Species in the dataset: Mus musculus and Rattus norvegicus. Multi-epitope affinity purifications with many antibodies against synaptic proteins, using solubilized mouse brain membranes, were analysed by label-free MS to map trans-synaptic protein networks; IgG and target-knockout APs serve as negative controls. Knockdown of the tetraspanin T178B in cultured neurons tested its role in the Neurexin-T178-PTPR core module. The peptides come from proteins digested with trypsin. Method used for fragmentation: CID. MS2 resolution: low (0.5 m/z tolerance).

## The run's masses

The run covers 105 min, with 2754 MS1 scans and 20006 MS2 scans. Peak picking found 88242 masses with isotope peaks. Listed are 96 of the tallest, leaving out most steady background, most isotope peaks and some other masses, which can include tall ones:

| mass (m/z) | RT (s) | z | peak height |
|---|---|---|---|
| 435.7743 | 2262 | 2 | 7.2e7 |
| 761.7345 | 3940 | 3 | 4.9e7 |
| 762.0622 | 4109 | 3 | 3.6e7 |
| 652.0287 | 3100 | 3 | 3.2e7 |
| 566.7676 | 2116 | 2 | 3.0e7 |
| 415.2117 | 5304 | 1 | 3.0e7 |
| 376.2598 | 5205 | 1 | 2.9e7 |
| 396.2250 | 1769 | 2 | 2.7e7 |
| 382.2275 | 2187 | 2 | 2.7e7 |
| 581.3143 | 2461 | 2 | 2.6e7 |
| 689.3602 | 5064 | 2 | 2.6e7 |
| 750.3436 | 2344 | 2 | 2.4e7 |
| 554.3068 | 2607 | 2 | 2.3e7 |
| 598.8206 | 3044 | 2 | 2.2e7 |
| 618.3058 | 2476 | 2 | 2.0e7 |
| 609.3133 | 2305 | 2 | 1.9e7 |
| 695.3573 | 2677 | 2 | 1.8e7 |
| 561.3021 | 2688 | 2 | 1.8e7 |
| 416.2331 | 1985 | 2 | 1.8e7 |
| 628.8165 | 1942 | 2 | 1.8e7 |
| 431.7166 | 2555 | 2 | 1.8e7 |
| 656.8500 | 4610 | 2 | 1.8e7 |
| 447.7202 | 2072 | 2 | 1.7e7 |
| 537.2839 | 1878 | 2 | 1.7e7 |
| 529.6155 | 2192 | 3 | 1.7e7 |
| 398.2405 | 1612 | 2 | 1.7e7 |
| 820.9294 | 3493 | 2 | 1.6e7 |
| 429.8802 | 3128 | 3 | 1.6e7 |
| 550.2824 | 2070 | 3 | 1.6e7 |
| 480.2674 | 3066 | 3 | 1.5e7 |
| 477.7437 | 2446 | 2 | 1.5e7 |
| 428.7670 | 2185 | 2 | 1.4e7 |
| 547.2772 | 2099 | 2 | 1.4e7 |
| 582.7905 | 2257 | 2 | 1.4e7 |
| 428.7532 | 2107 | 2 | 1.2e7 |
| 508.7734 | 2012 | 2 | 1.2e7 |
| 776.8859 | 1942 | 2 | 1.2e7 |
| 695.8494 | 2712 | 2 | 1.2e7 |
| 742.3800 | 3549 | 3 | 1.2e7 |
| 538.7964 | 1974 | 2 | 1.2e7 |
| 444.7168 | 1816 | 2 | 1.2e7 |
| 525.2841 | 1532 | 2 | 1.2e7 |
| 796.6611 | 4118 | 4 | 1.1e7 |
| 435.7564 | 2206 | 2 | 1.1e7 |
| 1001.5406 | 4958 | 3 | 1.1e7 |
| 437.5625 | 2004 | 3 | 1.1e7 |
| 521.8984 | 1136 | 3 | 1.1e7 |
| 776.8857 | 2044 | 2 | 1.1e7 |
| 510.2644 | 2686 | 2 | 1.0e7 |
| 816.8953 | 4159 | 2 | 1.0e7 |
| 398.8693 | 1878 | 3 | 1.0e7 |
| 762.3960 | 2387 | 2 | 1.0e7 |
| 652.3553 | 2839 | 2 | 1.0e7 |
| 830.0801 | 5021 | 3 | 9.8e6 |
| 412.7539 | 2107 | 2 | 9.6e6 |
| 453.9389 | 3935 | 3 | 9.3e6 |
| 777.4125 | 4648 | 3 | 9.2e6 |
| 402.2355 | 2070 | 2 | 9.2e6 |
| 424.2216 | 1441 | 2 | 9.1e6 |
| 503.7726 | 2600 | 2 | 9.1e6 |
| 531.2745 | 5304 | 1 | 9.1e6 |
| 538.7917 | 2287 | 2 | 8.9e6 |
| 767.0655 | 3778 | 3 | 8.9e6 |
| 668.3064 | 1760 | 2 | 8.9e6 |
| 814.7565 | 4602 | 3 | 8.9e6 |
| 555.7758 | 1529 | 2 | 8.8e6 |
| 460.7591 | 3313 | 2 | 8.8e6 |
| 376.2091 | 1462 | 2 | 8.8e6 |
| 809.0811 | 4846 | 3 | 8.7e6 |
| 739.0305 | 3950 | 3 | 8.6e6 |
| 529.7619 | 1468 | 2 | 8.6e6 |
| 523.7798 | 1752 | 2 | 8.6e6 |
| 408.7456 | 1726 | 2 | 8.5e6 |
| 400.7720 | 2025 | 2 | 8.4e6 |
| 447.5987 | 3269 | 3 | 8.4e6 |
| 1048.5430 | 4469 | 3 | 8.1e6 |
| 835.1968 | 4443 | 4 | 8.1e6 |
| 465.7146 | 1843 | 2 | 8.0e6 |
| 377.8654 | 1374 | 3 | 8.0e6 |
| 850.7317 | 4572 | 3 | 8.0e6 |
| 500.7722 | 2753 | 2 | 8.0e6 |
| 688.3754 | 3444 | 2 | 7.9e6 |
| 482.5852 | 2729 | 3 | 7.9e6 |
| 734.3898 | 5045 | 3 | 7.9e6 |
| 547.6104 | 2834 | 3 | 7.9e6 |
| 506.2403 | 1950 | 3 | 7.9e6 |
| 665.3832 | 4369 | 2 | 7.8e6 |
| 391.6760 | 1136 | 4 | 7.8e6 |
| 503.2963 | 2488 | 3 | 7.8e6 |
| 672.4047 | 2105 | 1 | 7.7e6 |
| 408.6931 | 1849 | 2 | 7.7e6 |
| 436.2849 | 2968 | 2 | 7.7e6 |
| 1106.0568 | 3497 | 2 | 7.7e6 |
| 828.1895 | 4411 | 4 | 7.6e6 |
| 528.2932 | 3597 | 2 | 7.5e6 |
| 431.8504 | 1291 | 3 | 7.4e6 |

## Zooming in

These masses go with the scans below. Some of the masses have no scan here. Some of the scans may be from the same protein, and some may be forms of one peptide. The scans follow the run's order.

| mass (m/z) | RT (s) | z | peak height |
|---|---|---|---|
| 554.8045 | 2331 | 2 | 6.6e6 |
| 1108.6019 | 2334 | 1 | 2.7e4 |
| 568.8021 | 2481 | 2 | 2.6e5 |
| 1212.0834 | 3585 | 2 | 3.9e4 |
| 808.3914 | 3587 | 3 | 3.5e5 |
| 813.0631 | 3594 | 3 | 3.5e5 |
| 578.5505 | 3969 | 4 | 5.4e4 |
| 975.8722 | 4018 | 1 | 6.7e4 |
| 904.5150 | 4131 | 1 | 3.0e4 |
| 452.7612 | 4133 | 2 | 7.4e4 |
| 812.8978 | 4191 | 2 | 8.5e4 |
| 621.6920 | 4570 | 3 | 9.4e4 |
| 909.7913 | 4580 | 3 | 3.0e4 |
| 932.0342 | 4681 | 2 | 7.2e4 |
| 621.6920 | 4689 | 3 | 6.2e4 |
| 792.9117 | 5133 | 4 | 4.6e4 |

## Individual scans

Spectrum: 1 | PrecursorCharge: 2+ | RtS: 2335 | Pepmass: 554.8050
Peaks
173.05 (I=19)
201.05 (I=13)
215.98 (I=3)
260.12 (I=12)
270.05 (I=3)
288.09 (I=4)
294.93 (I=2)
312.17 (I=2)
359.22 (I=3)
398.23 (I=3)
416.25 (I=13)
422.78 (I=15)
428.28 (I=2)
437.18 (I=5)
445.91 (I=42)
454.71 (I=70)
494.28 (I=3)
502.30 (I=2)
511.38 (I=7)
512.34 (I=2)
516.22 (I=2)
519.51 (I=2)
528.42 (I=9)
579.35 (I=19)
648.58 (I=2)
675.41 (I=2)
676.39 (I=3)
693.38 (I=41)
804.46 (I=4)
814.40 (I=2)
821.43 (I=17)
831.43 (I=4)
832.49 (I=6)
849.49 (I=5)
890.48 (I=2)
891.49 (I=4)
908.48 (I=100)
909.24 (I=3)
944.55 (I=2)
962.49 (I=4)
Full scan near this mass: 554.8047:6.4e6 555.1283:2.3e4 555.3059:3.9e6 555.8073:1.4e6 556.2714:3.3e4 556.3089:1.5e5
Annotation:
173.05 a2
201.05 b2
260.12 a3 or y2
270.05 b3-H2O
288.09 b3
359.22 y3
416.25 b4 or y4
445.91 y8-H2O^2+
454.71 y8^2+
511.38 y9^2+
579.35 y5
693.38 y6
804.46 y7-NH3
821.43 y7
831.43 b8-H2O
832.49 b8-NH3
849.49 b8
890.48 y8-H2O
891.49 y8-NH3
908.48 y8
944.55 b9-H2O
962.49 b9
Candidate peptides: {"SLSQNYGVLK": "secure"}
From: Peroxiredoxin-2 (Prdx2, Q61171)

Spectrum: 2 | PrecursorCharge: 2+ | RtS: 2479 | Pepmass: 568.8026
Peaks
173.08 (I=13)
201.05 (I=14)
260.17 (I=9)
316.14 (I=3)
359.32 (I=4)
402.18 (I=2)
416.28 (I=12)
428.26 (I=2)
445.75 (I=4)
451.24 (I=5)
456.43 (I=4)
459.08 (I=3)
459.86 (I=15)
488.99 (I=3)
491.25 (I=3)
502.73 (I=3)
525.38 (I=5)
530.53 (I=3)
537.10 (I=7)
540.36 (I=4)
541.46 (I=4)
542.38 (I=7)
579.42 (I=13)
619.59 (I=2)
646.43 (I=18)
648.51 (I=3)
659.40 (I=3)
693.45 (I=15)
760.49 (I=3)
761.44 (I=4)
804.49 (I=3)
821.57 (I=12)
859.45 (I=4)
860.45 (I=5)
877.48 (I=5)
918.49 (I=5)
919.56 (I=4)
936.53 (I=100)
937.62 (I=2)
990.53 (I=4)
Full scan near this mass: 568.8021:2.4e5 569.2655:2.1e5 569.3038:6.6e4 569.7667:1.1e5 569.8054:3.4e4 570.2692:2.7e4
Compared with scan 1, the neutral mass is about 28.00 Da heavier. The peaks in common include that scan's b2, y3, y5, y6 and y7. Shifted by that mass, divided by the ion's charge: that scan's b3 to 316.14, b8 to 877.48, b9 to 990.53, y8 to 936.53, y9^2+ to 525.38.
Annotation:
173.08 a2
201.05 b2
260.17 y2
316.14 b3
359.32 y3
416.28 y4 or a4
459.86 y8-H2O^2+
525.38 y9^2+
540.36 b5-H2O
579.42 y5
693.45 y6
760.49 b7-H2O
761.44 b7-NH3
804.49 y7-NH3
821.57 y7
859.45 b8-H2O
860.45 b8-NH3
877.48 b8
918.49 y8-H2O
936.53 y8
937.62 y8 iso1
990.53 b9
Candidate peptides: {"SLS(fo)QNYGVLK": "probable"}
From: Peroxiredoxin-2 (Prdx2, Q61171)

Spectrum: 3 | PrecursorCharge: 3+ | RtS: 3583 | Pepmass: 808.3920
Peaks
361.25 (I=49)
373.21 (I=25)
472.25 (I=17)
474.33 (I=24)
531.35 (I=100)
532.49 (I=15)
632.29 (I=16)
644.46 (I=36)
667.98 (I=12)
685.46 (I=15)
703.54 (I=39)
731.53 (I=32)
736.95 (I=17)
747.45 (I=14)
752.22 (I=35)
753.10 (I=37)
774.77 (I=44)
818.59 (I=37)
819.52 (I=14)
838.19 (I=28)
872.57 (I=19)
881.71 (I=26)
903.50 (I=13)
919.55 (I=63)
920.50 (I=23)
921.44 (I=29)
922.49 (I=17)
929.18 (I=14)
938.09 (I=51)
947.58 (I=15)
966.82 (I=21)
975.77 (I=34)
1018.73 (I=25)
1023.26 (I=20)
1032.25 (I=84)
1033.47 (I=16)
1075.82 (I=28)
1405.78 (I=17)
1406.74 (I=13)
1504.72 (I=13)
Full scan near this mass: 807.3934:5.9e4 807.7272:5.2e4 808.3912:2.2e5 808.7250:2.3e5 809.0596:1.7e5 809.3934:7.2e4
Annotation:
361.25 y3
373.21 b3
472.25 b4
474.33 y4
531.35 y5
532.49 y5 iso1
632.29 b5
644.46 y6
667.98 b13^2+
703.54 y15^2+ or b14^2+
731.53 y7
747.45 b6
752.22 y16^2+
753.10 b15^2+
818.59 y8
819.52 y8 iso1
881.71 b18-H2O^2+
903.50 b8-H2O
919.55 y9
920.50 y9 iso1
921.44 b8
922.49 b8 iso1
938.09 b19-H2O^2+
975.77 b20^2+
1018.73 y10
1023.26 b21-H2O^2+
1032.25 b21^2+
1075.82 y22^2+ or b22^2+
1405.78 y15
1406.74 y15 iso1
1504.72 b15
Candidate peptides: {"C(cam)LVVC(cam)DSSPSGDGAVTSSLGISVR": "secure"}
From: Cerebellin-2 (Cbln2, Q8BGU2)

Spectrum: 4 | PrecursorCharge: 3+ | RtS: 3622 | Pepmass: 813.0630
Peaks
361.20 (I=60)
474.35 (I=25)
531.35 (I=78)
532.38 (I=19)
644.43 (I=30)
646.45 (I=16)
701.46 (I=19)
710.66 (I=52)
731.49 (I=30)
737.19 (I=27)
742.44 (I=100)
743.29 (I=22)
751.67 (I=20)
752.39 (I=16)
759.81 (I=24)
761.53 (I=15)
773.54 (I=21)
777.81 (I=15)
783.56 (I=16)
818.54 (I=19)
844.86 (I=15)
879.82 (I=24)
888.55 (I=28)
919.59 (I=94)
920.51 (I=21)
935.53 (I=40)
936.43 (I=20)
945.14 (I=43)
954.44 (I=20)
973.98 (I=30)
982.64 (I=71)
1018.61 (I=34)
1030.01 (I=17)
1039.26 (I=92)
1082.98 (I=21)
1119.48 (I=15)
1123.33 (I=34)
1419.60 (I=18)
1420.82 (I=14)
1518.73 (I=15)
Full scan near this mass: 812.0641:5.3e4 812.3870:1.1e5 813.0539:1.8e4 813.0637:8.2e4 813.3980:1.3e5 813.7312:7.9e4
Compared with scan 3, this peptide measures about 14.01 Da heavier. The peaks in common include that scan's y4, y5, y6, y7, y8, y9, y10 and y16^2+. Shifted by that mass, divided by the ion's charge: scan 3's b8 to 935.53, b15 to 1518.73, b15^2+ to 759.81, b20^2+ to 982.64, b21^2+ to 1039.26.
Annotation:
361.20 y3
474.35 y4
531.35 y5
532.38 y5 iso1
644.43 y6
646.45 b12^2+ or b5
701.46 b14-H2O^2+
710.66 b14^2+
731.49 y7
752.39 y16^2+
759.81 b15^2+
818.54 y8
844.86 b17-H2O^2+
888.55 b18-H2O^2+
919.59 y9
920.51 y9 iso1
935.53 b8
936.43 b8 iso1
945.14 b19-H2O^2+
982.64 b20^2+
1018.61 y10
1030.01 b21-H2O^2+
1039.26 b21^2+
1082.98 b22^2+ or y22^2+
1119.48 b10
1123.33 b23-H2O^2+
1419.60 b14
1518.73 b15
Candidate peptides: {"C(cam)LVVC(pam)DSSPSGDGAVTSSLGISVR": "favoured"}
From: Cerebellin-2 (Cbln2, Q8BGU2), if the peptide is right

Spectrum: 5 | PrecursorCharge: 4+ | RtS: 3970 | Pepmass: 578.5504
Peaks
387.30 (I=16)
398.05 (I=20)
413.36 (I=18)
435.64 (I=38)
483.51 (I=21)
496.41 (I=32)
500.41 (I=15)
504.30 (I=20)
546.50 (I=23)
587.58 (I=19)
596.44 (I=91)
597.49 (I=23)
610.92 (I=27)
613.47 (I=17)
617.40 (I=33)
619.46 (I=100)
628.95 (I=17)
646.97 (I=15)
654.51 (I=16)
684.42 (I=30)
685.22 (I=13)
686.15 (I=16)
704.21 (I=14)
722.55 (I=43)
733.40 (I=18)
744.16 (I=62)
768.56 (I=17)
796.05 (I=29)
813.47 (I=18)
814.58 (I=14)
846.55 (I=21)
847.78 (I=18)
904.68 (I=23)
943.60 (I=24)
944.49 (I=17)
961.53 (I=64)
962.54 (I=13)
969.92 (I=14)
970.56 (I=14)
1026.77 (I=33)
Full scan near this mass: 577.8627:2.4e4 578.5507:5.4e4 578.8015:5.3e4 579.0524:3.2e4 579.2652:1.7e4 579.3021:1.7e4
Annotation:
483.51 b8^2+
504.30 y4
617.40 y5
619.46 b11^2+
704.21 b6
733.40 b13^2+
846.55 y7
904.68 b16^2+
943.60 y8-H2O
944.49 y8-H2O iso1
961.53 y8
962.54 y8 iso1
1026.77 b18^2+
Candidate peptides: {"(fo)-IITHPNFNGNTLDNDIMLIK": "outside chance", "IIT(fo)HPNFNGNTLDNDIMLIK": "outside chance", "IITHPNFNGNT(fo)LDNDIMLIK": "outside chance"}
From: Trypsin (P00761, Sus scrofa), a common contaminant, if the peptide is right

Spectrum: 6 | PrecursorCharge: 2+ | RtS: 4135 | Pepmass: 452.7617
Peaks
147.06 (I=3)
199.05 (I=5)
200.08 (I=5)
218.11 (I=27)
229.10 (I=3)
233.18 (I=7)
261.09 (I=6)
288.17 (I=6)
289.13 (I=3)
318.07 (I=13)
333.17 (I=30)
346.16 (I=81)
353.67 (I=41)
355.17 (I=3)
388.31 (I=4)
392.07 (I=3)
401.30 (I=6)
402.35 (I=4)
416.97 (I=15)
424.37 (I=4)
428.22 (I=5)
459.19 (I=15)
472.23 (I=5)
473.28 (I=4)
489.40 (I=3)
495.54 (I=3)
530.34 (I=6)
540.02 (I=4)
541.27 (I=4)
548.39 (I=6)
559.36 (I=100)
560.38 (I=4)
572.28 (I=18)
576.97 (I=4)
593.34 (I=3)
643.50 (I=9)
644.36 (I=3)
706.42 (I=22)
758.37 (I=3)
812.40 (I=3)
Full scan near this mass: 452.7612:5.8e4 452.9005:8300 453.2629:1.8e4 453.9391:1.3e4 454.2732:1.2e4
Annotation:
147.06 y1
199.05 b2
200.08 y2-H2O
218.11 y2
318.07 a3
333.17 y3
346.16 b3
353.67 y6^2+
428.22 y4-H2O
459.19 b4
541.27 y5-H2O
559.36 y5
560.38 y5 iso1
572.28 b5
706.42 y6
758.37 b7
Candidate peptides: {"(fo)-GLFIIDAK": "probable"}
From: Peroxiredoxin-2 (Prdx2, Q61171)

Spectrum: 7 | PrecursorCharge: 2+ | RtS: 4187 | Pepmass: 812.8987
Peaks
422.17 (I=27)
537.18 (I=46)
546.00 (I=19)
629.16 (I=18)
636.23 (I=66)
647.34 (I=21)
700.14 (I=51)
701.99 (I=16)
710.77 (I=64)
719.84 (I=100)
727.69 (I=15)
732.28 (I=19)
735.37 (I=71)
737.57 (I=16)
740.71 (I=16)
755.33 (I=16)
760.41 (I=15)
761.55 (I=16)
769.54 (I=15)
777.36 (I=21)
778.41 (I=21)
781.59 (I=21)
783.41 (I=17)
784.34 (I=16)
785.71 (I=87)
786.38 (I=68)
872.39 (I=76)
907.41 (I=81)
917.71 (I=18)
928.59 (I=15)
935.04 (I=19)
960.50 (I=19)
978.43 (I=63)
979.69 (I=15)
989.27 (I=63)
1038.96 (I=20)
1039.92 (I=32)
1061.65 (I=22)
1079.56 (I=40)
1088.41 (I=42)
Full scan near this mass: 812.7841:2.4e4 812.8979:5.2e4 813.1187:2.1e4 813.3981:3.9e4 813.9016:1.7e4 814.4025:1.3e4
Annotation:
422.17 y4
537.18 y5
546.00 b5
629.16 b6-H2O
636.23 y6
647.34 b6
700.14 b7-H2O
719.84 y14^2+
735.37 y7
755.33 y15^2+
907.41 y9
978.43 y10
989.27 b10
1079.56 y11
1088.41 b11
Candidate peptides: {"(fo)-SAPDFTATAVVDGAFK": "uncertain", "S(fo)APDFTATAVVDGAFK": "uncertain"}
From: Peroxiredoxin-2 (Prdx2, Q61171)

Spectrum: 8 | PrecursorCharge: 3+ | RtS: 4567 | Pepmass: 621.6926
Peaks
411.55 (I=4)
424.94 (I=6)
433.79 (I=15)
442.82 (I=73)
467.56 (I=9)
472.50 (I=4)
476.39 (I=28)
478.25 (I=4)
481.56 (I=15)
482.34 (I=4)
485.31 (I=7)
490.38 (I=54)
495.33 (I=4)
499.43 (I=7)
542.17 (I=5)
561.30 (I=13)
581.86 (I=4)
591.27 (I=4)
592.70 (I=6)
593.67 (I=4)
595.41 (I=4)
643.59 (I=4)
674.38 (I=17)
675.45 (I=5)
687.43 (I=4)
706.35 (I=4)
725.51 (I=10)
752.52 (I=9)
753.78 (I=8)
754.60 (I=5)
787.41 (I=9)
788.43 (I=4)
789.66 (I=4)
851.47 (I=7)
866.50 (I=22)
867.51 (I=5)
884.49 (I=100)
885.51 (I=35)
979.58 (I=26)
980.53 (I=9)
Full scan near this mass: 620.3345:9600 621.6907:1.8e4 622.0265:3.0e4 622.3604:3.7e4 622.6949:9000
Annotation:
433.79 b9^2+
442.82 y8^2+
481.56 b10-H2O^2+
485.31 b5
490.38 b10^2+ or y4
499.43 y9^2+
542.17 b6
561.30 y5
595.41 b12^2+
674.38 y6
675.45 y6 iso1
687.43 b14^2+
752.52 b8
787.41 y7
788.43 y7 iso1
866.50 b9
884.49 y8
885.51 y8 iso1
979.58 b10
980.53 b10 iso1
Candidate peptides: {"KEGGLGPLNIPLLADVT(fo)K": "probable"}
From: Peroxiredoxin-2 (Prdx2, Q61171)

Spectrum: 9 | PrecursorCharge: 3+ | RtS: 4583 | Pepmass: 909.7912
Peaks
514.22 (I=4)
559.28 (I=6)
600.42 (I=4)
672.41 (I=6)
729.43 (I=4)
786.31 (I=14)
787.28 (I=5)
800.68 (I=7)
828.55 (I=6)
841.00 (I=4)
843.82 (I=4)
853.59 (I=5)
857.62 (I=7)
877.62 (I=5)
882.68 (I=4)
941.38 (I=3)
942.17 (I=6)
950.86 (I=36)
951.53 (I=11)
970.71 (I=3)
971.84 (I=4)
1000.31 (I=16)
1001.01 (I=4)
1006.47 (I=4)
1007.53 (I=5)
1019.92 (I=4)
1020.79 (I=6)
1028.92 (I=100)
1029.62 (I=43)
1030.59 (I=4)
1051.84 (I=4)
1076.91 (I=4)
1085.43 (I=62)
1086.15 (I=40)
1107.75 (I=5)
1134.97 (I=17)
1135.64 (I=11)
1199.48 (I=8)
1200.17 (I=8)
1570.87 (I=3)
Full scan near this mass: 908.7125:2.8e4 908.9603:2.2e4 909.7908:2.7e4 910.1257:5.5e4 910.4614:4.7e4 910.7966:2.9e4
Annotation:
559.28 b5
600.42 y5
672.41 b6
729.43 b7
786.31 y13^2+ or y6
828.55 b8
843.82 y14^2+
857.62 y7
950.86 y16^2+
970.71 y8
971.84 b18^2+
1000.31 y17^2+
1028.92 y18^2+
1085.43 y19^2+
1107.75 y9
1134.97 y20^2+
1199.48 y21^2+
1570.87 y13
Candidate peptides: {"LGC(cam)EVLGVS(fo)VDSQFTHLAWINTPR": "favoured", "LGC(cam)EVLGVSVDS(fo)QFTHLAWINTPR": "outside chance", "LGC(cam)EVLGVSVDSQFT(fo)HLAWINTPR": "outside chance"}
From: Peroxiredoxin-2 (Prdx2, Q61171)

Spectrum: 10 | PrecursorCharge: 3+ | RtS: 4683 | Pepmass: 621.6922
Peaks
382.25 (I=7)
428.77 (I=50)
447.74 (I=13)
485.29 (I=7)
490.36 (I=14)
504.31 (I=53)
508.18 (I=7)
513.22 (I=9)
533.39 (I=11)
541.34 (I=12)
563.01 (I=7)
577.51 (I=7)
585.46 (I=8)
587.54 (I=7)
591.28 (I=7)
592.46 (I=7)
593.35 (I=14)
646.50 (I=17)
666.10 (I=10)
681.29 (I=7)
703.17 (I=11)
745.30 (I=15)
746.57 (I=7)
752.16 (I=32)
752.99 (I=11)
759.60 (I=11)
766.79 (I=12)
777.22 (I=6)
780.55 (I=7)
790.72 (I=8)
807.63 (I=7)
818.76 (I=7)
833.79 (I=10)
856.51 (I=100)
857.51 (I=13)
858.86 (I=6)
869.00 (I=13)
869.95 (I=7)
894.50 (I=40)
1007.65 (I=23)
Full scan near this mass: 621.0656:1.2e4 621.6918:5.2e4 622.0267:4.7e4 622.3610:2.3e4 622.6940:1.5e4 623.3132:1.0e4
Annotation:
382.25 b4-H2O
428.77 y8^2+
447.74 b9^2+
504.31 b10^2+
513.22 b5
533.39 y5
646.50 y6
666.10 b13^2+
752.16 y15-H2O^2+
759.60 y7
780.55 b8
856.51 y8
857.51 y8 iso1
894.50 b9
1007.65 b10
Candidate peptides: {"(fo)-KEGGLGPLNIPLLADVTK": "outside chance", "K(fo)EGGLGPLNIPLLADVTK": "outside chance"}
From: Peroxiredoxin-2 (Prdx2, Q61171), if the peptide is right

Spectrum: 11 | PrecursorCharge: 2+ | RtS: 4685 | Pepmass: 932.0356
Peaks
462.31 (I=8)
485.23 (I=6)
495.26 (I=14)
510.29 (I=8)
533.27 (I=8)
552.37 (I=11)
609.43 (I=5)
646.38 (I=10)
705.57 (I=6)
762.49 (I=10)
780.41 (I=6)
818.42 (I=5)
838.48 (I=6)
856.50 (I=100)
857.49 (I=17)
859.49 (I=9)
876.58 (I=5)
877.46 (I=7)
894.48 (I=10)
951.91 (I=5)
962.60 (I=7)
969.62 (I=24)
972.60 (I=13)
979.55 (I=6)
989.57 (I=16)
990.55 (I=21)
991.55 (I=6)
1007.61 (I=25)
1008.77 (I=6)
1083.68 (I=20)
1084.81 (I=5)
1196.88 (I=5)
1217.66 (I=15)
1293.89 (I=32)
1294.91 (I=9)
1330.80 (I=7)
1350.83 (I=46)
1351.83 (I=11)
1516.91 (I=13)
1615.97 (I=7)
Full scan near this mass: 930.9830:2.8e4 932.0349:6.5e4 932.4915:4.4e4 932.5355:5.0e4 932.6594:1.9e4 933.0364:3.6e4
Annotation:
462.31 y4
495.26 b5-H2O
533.27 y5
552.37 b6-H2O
609.43 b12^2+
646.38 y6
762.49 b8-H2O
780.41 b8
838.48 y8-H2O
856.50 y8
857.49 y8 iso1
876.58 b9-H2O
877.46 b9-NH3
894.48 b9
969.62 y9
979.55 a10
989.57 b10-H2O
990.55 b10-NH3
991.55 b10-NH3 iso1
1007.61 b10
1008.77 b10 iso1
1083.68 y10
1084.81 y10 iso1
1196.88 y11
1217.66 b12
1293.89 y12
1294.91 y12 iso1
1330.80 b13
1350.83 y13
1351.83 y13 iso1
1516.91 b15
1615.97 b16
Candidate peptides: {"(fo)-KEGGLGPLNIPLLADVTK": "favoured", "K(fo)EGGLGPLNIPLLADVTK": "outside chance"}
From: Peroxiredoxin-2 (Prdx2, Q61171)

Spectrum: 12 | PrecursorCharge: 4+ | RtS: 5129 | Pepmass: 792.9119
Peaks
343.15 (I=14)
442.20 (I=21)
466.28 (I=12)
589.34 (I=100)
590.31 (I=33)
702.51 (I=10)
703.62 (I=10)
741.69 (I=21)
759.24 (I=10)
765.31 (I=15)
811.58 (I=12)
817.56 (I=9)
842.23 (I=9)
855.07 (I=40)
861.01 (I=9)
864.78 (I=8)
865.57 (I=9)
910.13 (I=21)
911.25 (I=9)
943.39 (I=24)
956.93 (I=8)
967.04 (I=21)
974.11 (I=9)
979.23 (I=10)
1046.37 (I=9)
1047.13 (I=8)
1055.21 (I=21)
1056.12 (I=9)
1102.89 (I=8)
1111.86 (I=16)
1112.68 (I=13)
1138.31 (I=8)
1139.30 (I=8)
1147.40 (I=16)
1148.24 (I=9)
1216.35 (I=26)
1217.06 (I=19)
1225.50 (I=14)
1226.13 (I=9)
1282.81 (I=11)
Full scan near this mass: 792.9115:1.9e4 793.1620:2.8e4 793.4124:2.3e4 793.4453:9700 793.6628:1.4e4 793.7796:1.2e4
Annotation:
343.15 y3
442.20 y4
589.34 y5
590.31 y5 iso1
702.51 y6
855.07 b15^2+
979.23 y18^2+
1055.21 b18^2+
1111.86 b19^2+
1138.31 b20-H2O^2+
1147.40 b20^2+
Candidate peptides: {"TMTIYFDQVLVNIGNHFDLASSIFVAPR": "probable"}
From: Cerebellin-2 (Cbln2, Q8BGU2)

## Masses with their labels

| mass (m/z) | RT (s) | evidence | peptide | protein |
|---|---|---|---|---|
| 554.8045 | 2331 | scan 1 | SLSQNYGVLK | Prdx2 |
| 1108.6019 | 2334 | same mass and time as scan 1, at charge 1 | SLSQNYGVLK | Prdx2 |
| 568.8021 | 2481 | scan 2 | SLS(fo)QNYGVLK | Prdx2 |
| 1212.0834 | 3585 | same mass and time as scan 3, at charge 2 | C(cam)LVVC(cam)DSSPSGDGAVTSSLGISVR | Cbln2 |
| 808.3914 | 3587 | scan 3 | C(cam)LVVC(cam)DSSPSGDGAVTSSLGISVR | Cbln2 |
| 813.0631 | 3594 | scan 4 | C(cam)LVVC(pam)DSSPSGDGAVTSSLGISVR (uncertain) | Cbln2, if the peptide is right |
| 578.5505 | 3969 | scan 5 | (fo)-IITHPNFNGNTLDNDIMLIK (only a guess) | Trypsin (P00761) of Sus scrofa, a contaminant, if the peptide is right |
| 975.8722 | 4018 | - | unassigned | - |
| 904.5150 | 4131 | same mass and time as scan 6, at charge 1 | (fo)-GLFIIDAK | Prdx2 |
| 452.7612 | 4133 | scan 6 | (fo)-GLFIIDAK | Prdx2 |
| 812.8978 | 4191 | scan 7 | (fo)-SAPDFTATAVVDGAFK (site uncertain) | Prdx2 |
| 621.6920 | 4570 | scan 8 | KEGGLGPLNIPLLADVT(fo)K | Prdx2 |
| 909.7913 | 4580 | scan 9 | LGC(cam)EVLGVS(fo)VDSQFTHLAWINTPR (site uncertain) | Prdx2 |
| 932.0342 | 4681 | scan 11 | (fo)-KEGGLGPLNIPLLADVTK (site uncertain) | Prdx2 |
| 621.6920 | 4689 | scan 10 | (fo)-KEGGLGPLNIPLLADVTK (only a guess) | Prdx2, if the peptide is right |
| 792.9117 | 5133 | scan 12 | TMTIYFDQVLVNIGNHFDLASSIFVAPR | Cbln2 |

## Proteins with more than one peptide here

- Scans 1, 2, 6, 7, 8, 9 and 11: 5 peptides of Peroxiredoxin-2 (Prdx2, Q61171). These scans cover residues 11-26, 68-119 and 128-135 of its 198 residues. Scan 10 may belong here too.
- Scans 3 and 12: 2 peptides of Cerebellin-2 (Cbln2, Q8BGU2). These scans cover residues 64-87 and 112-139 of its 224 residues. Scan 4 may belong here too.